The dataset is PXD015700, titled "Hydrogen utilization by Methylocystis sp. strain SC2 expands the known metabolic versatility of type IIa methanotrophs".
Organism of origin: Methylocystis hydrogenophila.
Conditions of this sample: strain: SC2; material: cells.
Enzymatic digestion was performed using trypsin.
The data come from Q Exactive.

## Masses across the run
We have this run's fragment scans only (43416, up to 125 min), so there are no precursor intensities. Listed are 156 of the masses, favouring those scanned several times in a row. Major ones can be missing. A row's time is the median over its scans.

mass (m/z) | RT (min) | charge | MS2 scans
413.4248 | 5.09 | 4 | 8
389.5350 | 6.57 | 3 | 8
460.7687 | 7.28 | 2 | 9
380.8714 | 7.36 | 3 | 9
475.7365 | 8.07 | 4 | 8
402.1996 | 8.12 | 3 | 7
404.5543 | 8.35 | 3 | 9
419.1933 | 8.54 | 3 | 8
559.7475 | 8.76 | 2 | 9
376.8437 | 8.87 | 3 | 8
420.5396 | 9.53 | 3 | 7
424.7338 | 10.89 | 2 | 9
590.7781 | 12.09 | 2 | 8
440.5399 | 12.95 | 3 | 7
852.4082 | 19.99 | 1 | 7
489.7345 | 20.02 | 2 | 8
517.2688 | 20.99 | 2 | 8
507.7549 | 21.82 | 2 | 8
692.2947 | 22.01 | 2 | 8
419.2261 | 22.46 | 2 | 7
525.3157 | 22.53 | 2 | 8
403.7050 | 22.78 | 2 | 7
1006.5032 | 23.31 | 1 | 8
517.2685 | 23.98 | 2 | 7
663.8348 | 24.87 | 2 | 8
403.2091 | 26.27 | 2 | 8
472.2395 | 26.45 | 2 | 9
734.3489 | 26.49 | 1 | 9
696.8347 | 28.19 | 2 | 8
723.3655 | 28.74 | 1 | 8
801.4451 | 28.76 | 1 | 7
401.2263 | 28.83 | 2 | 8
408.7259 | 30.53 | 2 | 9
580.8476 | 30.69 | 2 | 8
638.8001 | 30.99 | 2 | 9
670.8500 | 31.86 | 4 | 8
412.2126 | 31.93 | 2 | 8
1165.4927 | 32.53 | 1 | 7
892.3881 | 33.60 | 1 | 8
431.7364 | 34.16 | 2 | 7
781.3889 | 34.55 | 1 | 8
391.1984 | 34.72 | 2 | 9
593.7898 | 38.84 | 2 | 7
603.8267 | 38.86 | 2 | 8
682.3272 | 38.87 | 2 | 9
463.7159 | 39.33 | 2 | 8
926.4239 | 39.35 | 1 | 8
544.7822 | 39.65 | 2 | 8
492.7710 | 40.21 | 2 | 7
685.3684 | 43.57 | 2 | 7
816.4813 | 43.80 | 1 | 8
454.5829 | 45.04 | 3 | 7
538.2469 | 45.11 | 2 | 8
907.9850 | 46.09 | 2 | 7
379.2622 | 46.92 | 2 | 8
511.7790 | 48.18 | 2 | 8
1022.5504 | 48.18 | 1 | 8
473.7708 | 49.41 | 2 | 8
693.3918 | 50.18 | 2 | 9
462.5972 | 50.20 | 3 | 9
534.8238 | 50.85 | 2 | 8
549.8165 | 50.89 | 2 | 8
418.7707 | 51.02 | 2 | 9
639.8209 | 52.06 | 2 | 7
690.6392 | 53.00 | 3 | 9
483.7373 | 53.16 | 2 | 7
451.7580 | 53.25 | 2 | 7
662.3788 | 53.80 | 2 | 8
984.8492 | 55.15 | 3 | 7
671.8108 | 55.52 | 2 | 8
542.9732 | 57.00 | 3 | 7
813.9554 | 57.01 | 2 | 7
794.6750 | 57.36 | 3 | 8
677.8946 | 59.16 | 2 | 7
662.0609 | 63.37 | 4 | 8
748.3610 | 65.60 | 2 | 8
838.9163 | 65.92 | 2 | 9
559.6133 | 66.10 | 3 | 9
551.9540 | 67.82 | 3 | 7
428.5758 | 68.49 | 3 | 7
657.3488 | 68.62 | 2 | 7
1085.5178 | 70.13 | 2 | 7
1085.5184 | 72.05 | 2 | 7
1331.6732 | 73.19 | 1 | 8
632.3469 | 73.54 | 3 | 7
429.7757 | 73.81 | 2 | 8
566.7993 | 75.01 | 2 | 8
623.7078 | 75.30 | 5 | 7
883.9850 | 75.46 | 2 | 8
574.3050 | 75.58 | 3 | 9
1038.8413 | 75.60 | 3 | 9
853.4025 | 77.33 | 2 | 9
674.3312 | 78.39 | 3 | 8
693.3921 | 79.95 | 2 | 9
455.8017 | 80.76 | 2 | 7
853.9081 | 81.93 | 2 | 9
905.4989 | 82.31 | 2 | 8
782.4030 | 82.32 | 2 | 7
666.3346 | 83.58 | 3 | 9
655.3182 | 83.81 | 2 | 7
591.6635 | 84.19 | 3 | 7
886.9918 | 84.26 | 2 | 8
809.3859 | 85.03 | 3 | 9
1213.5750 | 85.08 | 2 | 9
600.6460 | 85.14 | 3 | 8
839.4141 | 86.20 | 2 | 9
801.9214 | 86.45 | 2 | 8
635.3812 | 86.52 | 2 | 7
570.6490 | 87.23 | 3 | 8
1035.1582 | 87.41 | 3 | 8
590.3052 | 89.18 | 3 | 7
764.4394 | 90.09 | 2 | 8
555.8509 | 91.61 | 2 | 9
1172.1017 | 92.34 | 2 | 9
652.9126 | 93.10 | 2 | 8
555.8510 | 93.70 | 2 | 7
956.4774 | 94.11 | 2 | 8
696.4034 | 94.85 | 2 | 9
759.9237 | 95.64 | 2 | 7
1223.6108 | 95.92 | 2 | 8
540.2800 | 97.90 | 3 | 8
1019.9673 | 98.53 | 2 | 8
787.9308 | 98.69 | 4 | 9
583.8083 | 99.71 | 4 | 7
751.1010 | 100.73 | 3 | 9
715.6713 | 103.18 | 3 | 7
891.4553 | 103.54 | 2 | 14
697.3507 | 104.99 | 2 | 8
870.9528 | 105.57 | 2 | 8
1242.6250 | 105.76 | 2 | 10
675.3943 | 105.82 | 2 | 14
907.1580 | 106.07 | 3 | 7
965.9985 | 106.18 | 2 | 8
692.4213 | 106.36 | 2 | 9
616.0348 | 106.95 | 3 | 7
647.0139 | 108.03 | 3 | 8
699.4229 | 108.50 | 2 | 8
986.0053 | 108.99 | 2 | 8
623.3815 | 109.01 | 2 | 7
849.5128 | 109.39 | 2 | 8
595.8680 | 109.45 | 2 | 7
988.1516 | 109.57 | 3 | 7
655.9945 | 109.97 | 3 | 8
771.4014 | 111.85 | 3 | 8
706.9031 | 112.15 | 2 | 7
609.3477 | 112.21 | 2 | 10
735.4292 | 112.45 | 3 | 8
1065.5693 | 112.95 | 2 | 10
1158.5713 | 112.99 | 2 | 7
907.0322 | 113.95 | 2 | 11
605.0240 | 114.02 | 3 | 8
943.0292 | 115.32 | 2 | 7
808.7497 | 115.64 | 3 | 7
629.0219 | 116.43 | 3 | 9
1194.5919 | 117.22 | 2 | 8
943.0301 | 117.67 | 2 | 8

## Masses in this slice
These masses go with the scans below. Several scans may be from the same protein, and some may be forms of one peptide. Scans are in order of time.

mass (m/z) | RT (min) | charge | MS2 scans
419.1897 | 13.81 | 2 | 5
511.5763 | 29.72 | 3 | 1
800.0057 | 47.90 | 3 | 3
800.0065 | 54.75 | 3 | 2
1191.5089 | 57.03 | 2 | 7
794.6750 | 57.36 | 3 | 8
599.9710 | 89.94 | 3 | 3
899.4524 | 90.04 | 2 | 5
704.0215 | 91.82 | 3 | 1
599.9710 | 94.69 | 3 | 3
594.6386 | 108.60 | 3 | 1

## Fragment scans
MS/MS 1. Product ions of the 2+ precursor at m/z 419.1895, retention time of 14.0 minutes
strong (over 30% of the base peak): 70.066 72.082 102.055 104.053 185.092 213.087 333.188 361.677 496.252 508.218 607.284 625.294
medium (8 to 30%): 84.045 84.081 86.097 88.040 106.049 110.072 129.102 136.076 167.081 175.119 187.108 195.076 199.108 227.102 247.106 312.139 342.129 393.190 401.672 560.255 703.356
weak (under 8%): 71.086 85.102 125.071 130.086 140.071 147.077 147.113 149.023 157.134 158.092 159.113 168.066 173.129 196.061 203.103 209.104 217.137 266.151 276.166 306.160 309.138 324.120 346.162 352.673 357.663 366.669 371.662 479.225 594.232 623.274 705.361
Annotation:
  175.12 y1 +R
  276.17 y2 +T
  333.19 y3 +G
  496.25 y4 +Y
  625.29 y5 +E
  361.68 y6²⁺ +P
  213.09 b2 +DP
  342.13 b3 +E
  158.09 y1-NH3
  479.23 y4-NH3
  607.28 y5-H2O
  352.67 y6-H2O²⁺
  195.08 b2-H2O
  324.12 b3-H2O
  88.04 a1
  185.09 a2
  199.11 int. PE-CO
  227.10 int. PE
  70.07 P immonium
  84.05 E-H2O immonium
  102.06 E immonium
  136.08 Y immonium
Matches:
1. DPEYGTR	99%

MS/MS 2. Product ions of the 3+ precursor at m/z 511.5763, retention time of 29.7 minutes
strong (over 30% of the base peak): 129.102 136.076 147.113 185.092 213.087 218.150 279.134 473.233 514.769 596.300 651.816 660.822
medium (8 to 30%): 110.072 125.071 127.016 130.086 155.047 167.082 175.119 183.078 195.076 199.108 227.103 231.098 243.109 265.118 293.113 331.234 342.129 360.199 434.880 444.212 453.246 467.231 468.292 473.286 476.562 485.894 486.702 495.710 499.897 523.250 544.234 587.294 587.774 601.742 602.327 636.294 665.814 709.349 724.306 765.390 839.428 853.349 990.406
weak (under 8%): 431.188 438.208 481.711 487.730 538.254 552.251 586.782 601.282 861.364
Relative to scan 1, this peptide measures about 695.34 Da heavier. Recurring here: scan 1's b2 and b3. Moved by the same mass, divided by the ion's charge: scan 1's y6²⁺ to 709.35 (y12²⁺ here).
Annotation:
  147.11 y1 +K
  218.15 y2 +A
  331.23 y3 +L
  468.29 y4 +H
  514.77 y9²⁺
  596.30 y10²⁺ +Y
  660.82 y11²⁺ +E
  709.35 y12²⁺ +P
  473.23 y12³⁺
  213.09 b2 +DP
  342.13 b3 +E
  129.10 y1-H2O
  130.09 y1-NH3
  587.29 y10-H2O²⁺
  651.82 y11-H2O²⁺
  195.08 b2-H2O
  185.09 a2
  199.11 int. PE-CO
  227.10 int. PE
  265.12 int. EY-CO
  293.11 int. EY
  110.07 H immonium
  136.08 Y immonium
Matches:
1. DPEYGTRMDHLAK	99%

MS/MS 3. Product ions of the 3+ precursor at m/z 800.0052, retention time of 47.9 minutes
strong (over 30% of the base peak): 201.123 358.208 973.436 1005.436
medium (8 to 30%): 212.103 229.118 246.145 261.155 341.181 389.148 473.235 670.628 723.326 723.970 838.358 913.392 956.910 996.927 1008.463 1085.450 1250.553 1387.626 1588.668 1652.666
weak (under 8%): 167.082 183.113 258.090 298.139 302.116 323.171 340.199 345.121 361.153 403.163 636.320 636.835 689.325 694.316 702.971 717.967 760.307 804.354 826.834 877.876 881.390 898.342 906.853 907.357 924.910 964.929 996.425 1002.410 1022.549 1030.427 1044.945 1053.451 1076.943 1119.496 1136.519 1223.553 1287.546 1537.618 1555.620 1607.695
Annotation:
  261.16 y2 +NK
  358.21 y3 +P
  473.24 y4 +D
  723.33 y6 +SY
  838.36 y7 +D
  1008.46 y9 +GL
  1136.52 y10 +Q
  1250.55 y11 +N
  1387.63 y12 +H
  694.32 y12²⁺
  1607.70 y14 +GY
  804.35 y14²⁺
  877.88 y15²⁺ +M[Oxidation]
  913.39 y16²⁺ +A
  956.91 y17²⁺ +S
  1005.44 y18²⁺ +P
  670.63 y18³⁺
  1085.45 y19²⁺ +C[Carbamidomethyl]
  723.97 y19³⁺
  229.12 b2 +DI
  389.15 b3 +C[Carbamidomethyl]
  340.20 y3-H2O
  341.18 y3-NH3
  1119.50 y10-NH3
  881.39 y16-CH4SO²⁺
  924.91 y17-CH4SO²⁺
  973.44 y18-CH4SO²⁺
  996.43 y18-H2O²⁺
  996.93 y18-NH3²⁺
  1053.45 y19-CH4SO²⁺
  1076.94 y19-NH3²⁺
  201.12 a2
  361.15 a3
  212.10 int. PN
  258.09 int. C[Carbamidomethyl]P
  345.12 int. C[Carbamidomethyl]PS
  403.16 int. PSAM[Oxidation]
Matches:
1. DIC[Carbamidomethyl]PSAM[Oxidation]GYHNQGLDSYDPNK	99%

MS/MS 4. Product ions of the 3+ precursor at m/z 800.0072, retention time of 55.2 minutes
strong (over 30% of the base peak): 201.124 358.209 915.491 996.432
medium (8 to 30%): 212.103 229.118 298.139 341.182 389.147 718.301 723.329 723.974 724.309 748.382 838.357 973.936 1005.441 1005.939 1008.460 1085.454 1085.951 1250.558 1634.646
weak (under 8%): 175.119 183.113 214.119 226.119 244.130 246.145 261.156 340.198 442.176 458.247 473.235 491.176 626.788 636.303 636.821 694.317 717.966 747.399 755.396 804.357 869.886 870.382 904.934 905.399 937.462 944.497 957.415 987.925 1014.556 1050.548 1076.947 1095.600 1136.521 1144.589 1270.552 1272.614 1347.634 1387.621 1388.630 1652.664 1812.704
The same precursor as scan 3, but 7 min later. Recurring here: that scan's y10, y11, y12, y12²⁺, y14²⁺, y18²⁺, y19²⁺ and y19³⁺.
Annotation:
  261.16 y2 +NK
  358.21 y3 +P
  473.24 y4 +D
  636.30 y5 +Y
  723.33 y6 +S
  838.36 y7 +D
  1008.46 y9 +GL
  1136.52 y10 +Q
  1250.56 y11 +N
  1387.62 y12 +H
  694.32 y12²⁺
  804.36 y14²⁺ +GY
  1005.44 y18²⁺
  1085.45 y19²⁺ +C[Carbamidomethyl]
  723.97 y19³⁺
  229.12 b2 +DI
  389.15 b3 +C[Carbamidomethyl]
  244.13 y2-NH3
  340.20 y3-H2O
  341.18 y3-NH3
  996.43 y18-H2O²⁺
  1076.95 y19-NH3²⁺
  201.12 a2
  212.10 int. PN
  724.31 y19³⁺ isotope
  1005.94 y18²⁺ isotope
  1085.95 y19²⁺ isotope
  1388.63 y12 isotope
Matches:
1. DIC[Carbamidomethyl]PSAM[Oxidation]GYHNQGLDSYDPNK	95%

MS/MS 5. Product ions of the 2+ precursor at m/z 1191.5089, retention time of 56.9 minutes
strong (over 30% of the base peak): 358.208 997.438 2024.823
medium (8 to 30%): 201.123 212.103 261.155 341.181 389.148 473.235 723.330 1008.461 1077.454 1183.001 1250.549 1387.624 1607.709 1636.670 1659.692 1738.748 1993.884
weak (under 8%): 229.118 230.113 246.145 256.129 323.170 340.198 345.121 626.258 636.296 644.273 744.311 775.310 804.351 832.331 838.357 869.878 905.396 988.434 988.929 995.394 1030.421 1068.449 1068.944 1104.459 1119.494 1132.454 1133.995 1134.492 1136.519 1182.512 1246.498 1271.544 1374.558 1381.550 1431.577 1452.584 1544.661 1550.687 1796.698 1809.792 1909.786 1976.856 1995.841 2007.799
Compared with scan 3, the neutral mass is about 15.99 Da lighter. Shared peaks include scan 3's y4, y6, y7, y9, y10, y12, y14 and y14²⁺. Shifted by that mass, divided by the ion's charge: that scan's y15²⁺ to 869.88, y16²⁺ to 905.40, y18²⁺ to 997.44, y19²⁺ to 1077.45.
Annotation:
  261.16 y2 +NK
  358.21 y3 +P
  473.24 y4 +D
  636.30 y5 +Y
  723.33 y6 +S
  838.36 y7 +D
  1008.46 y9 +GL
  1136.52 y10 +Q
  1387.62 y12 +HN
  1550.69 y13 +Y
  1607.71 y14 +G
  804.35 y14²⁺
  1738.75 y15 +M
  869.88 y15²⁺
  1809.79 y16 +A
  905.40 y16²⁺
  1993.88 y18 +PS
  997.44 y18²⁺
  1077.45 y19²⁺ +C[Carbamidomethyl]
  1134.00 y20²⁺ +I
  229.12 b2 +DI
  389.15 b3 +C[Carbamidomethyl]
  644.27 b6 +PSA
  775.31 b7 +M
  832.33 b8 +G
  995.39 b9 +Y
  1132.45 b10 +H
  1246.50 b11 +N
  1374.56 b12 +Q
  1431.58 b13 +G
  1544.66 b14 +L
  1659.69 b15 +D
  1909.79 b17 +SY
  2024.82 b18 +D
  340.20 y3-H2O
  341.18 y3-NH3
  1119.49 y10-NH3
  1976.86 y18-NH3
  988.43 y18-H2O²⁺
  988.93 y18-NH3²⁺
  1068.45 y19-H2O²⁺
  1068.94 y19-NH3²⁺
  626.26 b6-H2O
  2007.80 b18-NH3
  201.12 a2
  1104.46 a10
  1182.51 prec-H2O²⁺
  1183.00 prec-NH3²⁺
  212.10 int. PN
  256.13 int. PSA
  345.12 int. C[Carbamidomethyl]PS
  1134.49 y20²⁺ isotope
Matches:
1. DIC[Carbamidomethyl]PSAMGYHNQGLDSYDPNK	99%

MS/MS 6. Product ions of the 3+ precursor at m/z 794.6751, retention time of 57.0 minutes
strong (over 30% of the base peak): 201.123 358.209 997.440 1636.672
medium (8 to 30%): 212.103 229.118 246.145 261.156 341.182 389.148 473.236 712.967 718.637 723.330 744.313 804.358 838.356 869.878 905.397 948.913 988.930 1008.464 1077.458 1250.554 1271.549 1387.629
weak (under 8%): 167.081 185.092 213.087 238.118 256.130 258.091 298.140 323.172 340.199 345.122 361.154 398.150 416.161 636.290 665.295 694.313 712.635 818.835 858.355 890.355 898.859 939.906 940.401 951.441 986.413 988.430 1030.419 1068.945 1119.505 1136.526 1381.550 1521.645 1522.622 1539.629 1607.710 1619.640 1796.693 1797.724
The same neutral mass as scan 5, at another charge and at about the same time. Recurring here: scan 5's y10, y12, y14, y14²⁺, y15²⁺, y16²⁺, y18²⁺ and y19²⁺.
Annotation:
  261.16 y2 +NK
  358.21 y3 +P
  473.24 y4 +D
  723.33 y6 +SY
  838.36 y7 +D
  951.44 y8 +L
  1008.46 y9 +G
  1136.53 y10 +Q
  1250.55 y11 +N
  1387.63 y12 +H
  694.31 y12²⁺
  1607.71 y14 +GY
  804.36 y14²⁺
  869.88 y15²⁺ +M
  905.40 y16²⁺ +A
  948.91 y17²⁺ +S
  997.44 y18²⁺ +P
  665.30 y18³⁺
  1077.46 y19²⁺ +C[Carbamidomethyl]
  718.64 y19³⁺
  229.12 b2 +DI
  389.15 b3 +C[Carbamidomethyl]
  340.20 y3-H2O
  341.18 y3-NH3
  1119.51 y10-NH3
  939.91 y17-H2O²⁺
  940.40 y17-NH3²⁺
  988.43 y18-H2O²⁺
  988.93 y18-NH3²⁺
  1068.95 y19-NH3²⁺
  201.12 a2
  361.15 a3
  167.08 int. PS-H2O
  185.09 int. PS
  212.10 int. PN
  213.09 int. DP
  238.12 int. PSA-H2O
  256.13 int. PSA
  258.09 int. C[Carbamidomethyl]P
  345.12 int. C[Carbamidomethyl]PS
  416.16 int. C[Carbamidomethyl]PSA
Matches:
1. DIC[Carbamidomethyl]PSAMGYHNQGLDSYDPNK	99%

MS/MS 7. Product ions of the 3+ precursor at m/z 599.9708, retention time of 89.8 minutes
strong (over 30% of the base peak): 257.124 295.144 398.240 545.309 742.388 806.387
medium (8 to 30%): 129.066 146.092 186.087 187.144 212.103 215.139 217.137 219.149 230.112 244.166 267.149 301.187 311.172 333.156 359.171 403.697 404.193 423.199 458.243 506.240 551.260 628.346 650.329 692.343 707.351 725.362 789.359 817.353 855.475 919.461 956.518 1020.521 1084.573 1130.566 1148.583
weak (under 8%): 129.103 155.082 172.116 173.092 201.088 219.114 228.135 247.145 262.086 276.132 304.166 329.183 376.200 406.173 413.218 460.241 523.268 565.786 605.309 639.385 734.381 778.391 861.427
Annotation:
  244.17 y2 +PK
  301.19 y3 +G
  398.24 y4 +P
  545.31 y5 +F
  692.34 y6 +M[Oxidation]
  806.39 y7 +N
  403.70 y7²⁺
  460.24 y8²⁺ +L
  1020.52 y9 +T
  1148.58 y11 +GA
  129.07 b2 +AG
  257.12 b3 +Q
  404.19 b4 +F
  551.26 b5 +F
  650.33 b6 +V
  707.35 b7 +G
  778.39 b8 +A
  129.10 y1-H2O
  628.35 y6-CH4SO
  742.39 y7-CH4SO
  789.36 y7-NH3
  855.48 y8-CH4SO
  956.52 y9-CH4SO
  1084.57 y11-CH4SO
  1130.57 y11-H2O
  565.79 y11-H2O²⁺
  861.43 b9-H2O
  376.20 a4
  523.27 a5
  155.08 int. PG
  173.09 int. AT
  186.09 int. GQ
  187.14 int. TL-CO
  212.10 int. GAT-H2O
  215.14 int. TL
  219.15 int. FV-CO
  228.14 int. LN
  230.11 int. GAT
  247.15 int. FV
  262.09 int. NM[Oxidation]
  267.15 int. FF-CO
  276.13 int. QF
  295.14 int. FF
  304.17 int. FVG
  311.17 int. TLN-H2O
  329.18 int. TLN
  333.16 int. GQF
Matches:
1. AGQFFVGATLNM[Oxidation]FPGPK	95%
2. AGQFFVGATLNMYPGPK	5%

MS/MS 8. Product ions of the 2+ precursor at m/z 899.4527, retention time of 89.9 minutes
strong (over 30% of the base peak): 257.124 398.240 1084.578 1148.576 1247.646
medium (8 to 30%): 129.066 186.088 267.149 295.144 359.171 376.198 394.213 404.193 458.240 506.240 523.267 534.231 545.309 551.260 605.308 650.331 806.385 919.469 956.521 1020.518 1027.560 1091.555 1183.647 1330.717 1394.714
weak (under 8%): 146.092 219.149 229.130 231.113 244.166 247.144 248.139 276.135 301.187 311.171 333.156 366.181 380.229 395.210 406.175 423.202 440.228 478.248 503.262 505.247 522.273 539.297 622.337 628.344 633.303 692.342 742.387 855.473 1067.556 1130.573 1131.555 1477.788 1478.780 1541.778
Same neutral mass as scan 7, in a different charge state and at about the same time. Recurring here: that scan's y2, y3, y4, y5, y6, y7, y9 and y11.
Annotation:
  244.17 y2 +PK
  301.19 y3 +G
  398.24 y4 +P
  545.31 y5 +F
  692.34 y6 +M[Oxidation]
  806.39 y7 +N
  919.47 y8 +L
  1020.52 y9 +T
  1091.56 y10 +A
  1148.58 y11 +G
  1247.65 y12 +V
  1394.71 y13 +F
  1541.78 y14 +F
  129.07 b2 +AG
  257.12 b3 +Q
  404.19 b4 +F
  551.26 b5 +F
  650.33 b6 +V
  380.23 y4-H2O
  628.34 y6-CH4SO
  742.39 y7-CH4SO
  855.47 y8-CH4SO
  956.52 y9-CH4SO
  1027.56 y10-CH4SO
  1084.58 y11-CH4SO
  1130.57 y11-H2O
  1131.56 y11-NH3
  1183.65 y12-CH4SO
  1330.72 y13-CH4SO
  1477.79 y14-CH4SO
  534.23 b5-NH3
  633.30 b6-NH3
  229.13 a3
  376.20 a4
  523.27 a5
  622.34 a6
  186.09 int. GQ
  219.15 int. FV-CO
  247.14 int. FV
  248.14 int. QF-CO
  267.15 int. FF-CO
  276.14 int. QF
  295.14 int. FF
  333.16 int. GQF
  394.21 int. FFV
  423.20 int. QFF
  522.27 int. QFFV
  1478.78 y14-CH4SO isotope
Matches:
1. AGQFFVGATLNM[Oxidation]FPGPK	98%

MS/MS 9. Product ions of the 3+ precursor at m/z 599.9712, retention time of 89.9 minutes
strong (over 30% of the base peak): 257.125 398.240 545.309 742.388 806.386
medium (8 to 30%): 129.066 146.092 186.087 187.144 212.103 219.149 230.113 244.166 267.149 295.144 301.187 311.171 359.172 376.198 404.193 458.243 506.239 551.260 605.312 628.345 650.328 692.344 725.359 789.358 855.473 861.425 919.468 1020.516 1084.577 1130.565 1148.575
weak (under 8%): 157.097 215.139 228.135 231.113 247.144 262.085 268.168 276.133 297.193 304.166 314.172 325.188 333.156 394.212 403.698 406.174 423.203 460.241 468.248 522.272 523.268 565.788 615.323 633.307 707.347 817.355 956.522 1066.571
Same neutral mass as scan 8, at another charge and at about the same time. Recurring here: that scan's y3, y4, y5, y6, y7, y8, y9 and y11.
Annotation:
  244.17 y2 +PK
  301.19 y3 +G
  398.24 y4 +P
  545.31 y5 +F
  692.34 y6 +M[Oxidation]
  806.39 y7 +N
  403.70 y7²⁺
  919.47 y8 +L
  460.24 y8²⁺
  1020.52 y9 +T
  1148.58 y11 +GA
  129.07 b2 +AG
  257.13 b3 +Q
  404.19 b4 +F
  551.26 b5 +F
  650.33 b6 +V
  707.35 b7 +G
  628.35 y6-CH4SO
  742.39 y7-CH4SO
  789.36 y7-NH3
  855.47 y8-CH4SO
  956.52 y9-CH4SO
  1084.58 y11-CH4SO
  1130.57 y11-H2O
  565.79 y11-H2O²⁺
  615.32 y12-H2O²⁺
  633.31 b6-NH3
  861.43 b9-H2O
  376.20 a4
  523.27 a5
  157.10 int. VG
  186.09 int. GQ
  187.14 int. TL-CO
  212.10 int. GAT-H2O
  215.14 int. TL
  219.15 int. FV-CO
  228.14 int. LN
  230.11 int. GAT
  247.14 int. FV
  262.09 int. NM[Oxidation]
  267.15 int. FF-CO
  276.13 int. QF
  295.14 int. FF
  304.17 int. FVG
  333.16 int. GQF
  394.21 int. FFV
  423.20 int. QFF
  522.27 int. QFFV
Matches:
1. AGQFFVGATLNM[Oxidation]FPGPK	95%

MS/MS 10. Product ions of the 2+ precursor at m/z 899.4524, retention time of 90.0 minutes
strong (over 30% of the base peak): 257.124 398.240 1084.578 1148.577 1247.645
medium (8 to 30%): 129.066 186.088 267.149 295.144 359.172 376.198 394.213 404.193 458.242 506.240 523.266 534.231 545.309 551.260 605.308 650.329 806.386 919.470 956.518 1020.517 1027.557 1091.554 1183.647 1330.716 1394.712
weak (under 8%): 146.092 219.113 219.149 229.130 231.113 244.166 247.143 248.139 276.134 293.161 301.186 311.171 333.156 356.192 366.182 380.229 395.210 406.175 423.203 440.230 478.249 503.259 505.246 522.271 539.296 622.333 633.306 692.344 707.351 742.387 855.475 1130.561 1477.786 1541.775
The same neutral mass as scan 7, in a different charge state and at about the same time. Shared peaks include that scan's y2, y3, y4, y5, y6, y7, y9 and y11.
Annotation:
  244.17 y2 +PK
  301.19 y3 +G
  398.24 y4 +P
  545.31 y5 +F
  692.34 y6 +M[Oxidation]
  806.39 y7 +N
  919.47 y8 +L
  1020.52 y9 +T
  1091.55 y10 +A
  1148.58 y11 +G
  1247.65 y12 +V
  1394.71 y13 +F
  1541.78 y14 +F
  129.07 b2 +AG
  257.12 b3 +Q
  404.19 b4 +F
  551.26 b5 +F
  650.33 b6 +V
  707.35 b7 +G
  380.23 y4-H2O
  742.39 y7-CH4SO
  855.48 y8-CH4SO
  956.52 y9-CH4SO
  1027.56 y10-CH4SO
  1084.58 y11-CH4SO
  1130.56 y11-H2O
  1183.65 y12-CH4SO
  1330.72 y13-CH4SO
  1477.79 y14-CH4SO
  534.23 b5-NH3
  633.31 b6-NH3
  229.13 a3
  376.20 a4
  523.27 a5
  622.33 a6
  186.09 int. GQ
  219.15 int. FV-CO
  247.14 int. FV
  248.14 int. QF-CO
  267.15 int. FF-CO
  276.13 int. QF
  295.14 int. FF
  333.16 int. GQF
  394.21 int. FFV
  423.20 int. QFF
  522.27 int. QFFV
Matches:
1. AGQFFVGATLNM[Oxidation]FPGPK	98%

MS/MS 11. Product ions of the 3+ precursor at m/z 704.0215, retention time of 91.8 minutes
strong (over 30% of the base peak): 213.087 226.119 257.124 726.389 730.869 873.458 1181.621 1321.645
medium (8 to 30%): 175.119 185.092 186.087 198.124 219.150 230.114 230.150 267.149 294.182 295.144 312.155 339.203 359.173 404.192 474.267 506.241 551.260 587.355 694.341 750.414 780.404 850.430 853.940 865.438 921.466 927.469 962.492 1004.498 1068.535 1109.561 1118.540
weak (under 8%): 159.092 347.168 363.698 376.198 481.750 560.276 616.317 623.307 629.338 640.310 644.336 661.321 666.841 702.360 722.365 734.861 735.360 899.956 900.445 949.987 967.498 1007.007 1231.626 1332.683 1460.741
Relative to scan 9, the neutral mass is about 312.15 Da heavier. Shared peaks include scan 9's b3, b4 and b5. Shifted by that mass, divided by the ion's charge: that scan's y6 to 1004.50 (y9 here), y7 to 1118.54 (y10 here), y8 to 1231.63 (y11 here), y8²⁺ to 616.32 (y11²⁺ here), y9 to 1332.68 (y12 here).
Annotation:
  175.12 y1 +R
  347.17 y3 +GD
  629.34 y6 +GPK
  726.39 y7 +P
  363.70 y7²⁺
  873.46 y8 +F
  1004.50 y9 +M
  1118.54 y10 +N
  1231.63 y11 +L
  616.32 y11²⁺
  1332.68 y12 +T
  666.84 y12²⁺
  702.36 y13²⁺ +A
  1460.74 y14 +G
  730.87 y14²⁺
  780.40 y15²⁺ +V
  853.94 y16²⁺ +F
  927.47 y17²⁺ +F
  257.12 b3 +AGQ
  404.19 b4 +F
  551.26 b5 +F
  376.20 a4
  186.09 int. GQ
  230.11 int. GAT
  267.15 int. FF-CO
  295.14 int. FF
  359.17 int. LNM
  506.24 int. LNMF
Matches:
1. AGQFFVGATLNMFPGPKGDR	99%

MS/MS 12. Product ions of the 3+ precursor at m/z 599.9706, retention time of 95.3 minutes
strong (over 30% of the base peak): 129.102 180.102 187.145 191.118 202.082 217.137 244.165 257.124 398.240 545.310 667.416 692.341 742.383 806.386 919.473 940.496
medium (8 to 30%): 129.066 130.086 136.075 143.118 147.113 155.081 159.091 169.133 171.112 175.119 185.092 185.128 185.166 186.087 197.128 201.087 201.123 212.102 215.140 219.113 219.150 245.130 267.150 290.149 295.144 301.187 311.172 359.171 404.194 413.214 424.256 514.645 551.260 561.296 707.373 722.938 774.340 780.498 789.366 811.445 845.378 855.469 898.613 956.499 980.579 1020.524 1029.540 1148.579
Annotation:
  147.11 y1 +K
  244.17 y2 +P
  301.19 y3 +G
  398.24 y4 +P
  561.30 y5 +Y
  692.34 y6 +M
  806.39 y7 +N
  919.47 y8 +L
  1020.52 y9 +T
  1148.58 y11 +GA
  129.07 b2 +AG
  257.12 b3 +Q
  404.19 b4 +F
  551.26 b5 +F
  129.10 y1-H2O
  130.09 y1-NH3
  789.37 y7-NH3
  136.08 Y immonium
Matches:
1. AGQFFVGATLNMYPGPK	90%

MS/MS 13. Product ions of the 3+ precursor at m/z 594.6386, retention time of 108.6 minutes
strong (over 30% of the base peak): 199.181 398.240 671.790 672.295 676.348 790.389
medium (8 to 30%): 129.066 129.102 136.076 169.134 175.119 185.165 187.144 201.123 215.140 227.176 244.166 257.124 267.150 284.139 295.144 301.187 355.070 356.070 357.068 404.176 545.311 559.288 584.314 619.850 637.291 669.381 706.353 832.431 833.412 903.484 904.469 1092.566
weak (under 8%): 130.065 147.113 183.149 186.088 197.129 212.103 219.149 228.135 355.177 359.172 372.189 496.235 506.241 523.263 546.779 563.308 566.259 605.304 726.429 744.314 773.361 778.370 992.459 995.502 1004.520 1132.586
Relative to scan 10, this peptide measures about 16.00 Da lighter. Recurring here: scan 10's b2, b3, y2, y3, y4 and y5. Shifted by that mass: scan 10's y6 to 676.35, y7 to 790.39, y8 to 903.48, y9 to 1004.52, y11 to 1132.59.
Annotation:
  147.11 y1 +K
  244.17 y2 +P
  301.19 y3 +G
  398.24 y4 +P
  545.31 y5 +F
  676.35 y6 +M
  790.39 y7 +N
  903.48 y8 +L
  1004.52 y9 +T
  1132.59 y11 +GA
  129.07 b2 +AG
  257.12 b3 +Q
  129.10 y1-H2O
  773.36 y7-NH3
  228.14 int. VGA
  359.17 int. LNM
  506.24 int. LNMF
Matches:
1. AGQFFVGATLNMFPGPK	99%

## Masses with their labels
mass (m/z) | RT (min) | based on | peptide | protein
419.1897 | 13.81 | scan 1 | DPEYGTR | PQQ-dependent dehydrogenase, methanol/ethanol family (A0A3G8M8T1)
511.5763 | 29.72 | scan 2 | DPEYGTRMDHLAK | PQQ-dependent dehydrogenase, methanol/ethanol family (A0A3G8M8T1)
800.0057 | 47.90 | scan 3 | DIC[Carbamidomethyl]PSAM[Oxidation]GYHNQGLDSYDPNK | PQQ-dependent dehydrogenase, methanol/ethanol family (A0A3G8M8T1)
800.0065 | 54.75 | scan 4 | DIC[Carbamidomethyl]PSAM[Oxidation]GYHNQGLDSYDPNK | PQQ-dependent dehydrogenase, methanol/ethanol family (A0A3G8M8T1)
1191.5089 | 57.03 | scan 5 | DIC[Carbamidomethyl]PSAMGYHNQGLDSYDPNK | PQQ-dependent dehydrogenase, methanol/ethanol family (A0A3G8M8T1)
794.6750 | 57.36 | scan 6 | DIC[Carbamidomethyl]PSAMGYHNQGLDSYDPNK | PQQ-dependent dehydrogenase, methanol/ethanol family (A0A3G8M8T1)
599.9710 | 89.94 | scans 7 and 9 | AGQFFVGATLNM[Oxidation]FPGPK | PQQ-dependent dehydrogenase, methanol/ethanol family (A0A3G8M8T1)
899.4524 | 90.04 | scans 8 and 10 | AGQFFVGATLNM[Oxidation]FPGPK | PQQ-dependent dehydrogenase, methanol/ethanol family (A0A3G8M8T1)
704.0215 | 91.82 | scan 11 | AGQFFVGATLNMFPGPKGDR | PQQ-dependent dehydrogenase, methanol/ethanol family (A0A3G8M8T1)
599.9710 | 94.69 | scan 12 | AGQFFVGATLNMYPGPK | a variant or close relative of PQQ-dependent dehydrogenase, methanol/ethanol family (A0A3G8M8T1)
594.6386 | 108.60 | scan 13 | AGQFFVGATLNMFPGPK | PQQ-dependent dehydrogenase, methanol/ethanol family (A0A3G8M8T1)

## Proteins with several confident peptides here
- Scans 1, 2, 3, 4, 5, 6, 7, 8, 9, 10, 11, 12 and 13: 6 peptides of PQQ-dependent dehydrogenase, methanol/ethanol family (EHO51_16425, A0A3G8M8T1, Methylocystis rosea) or of its close relatives.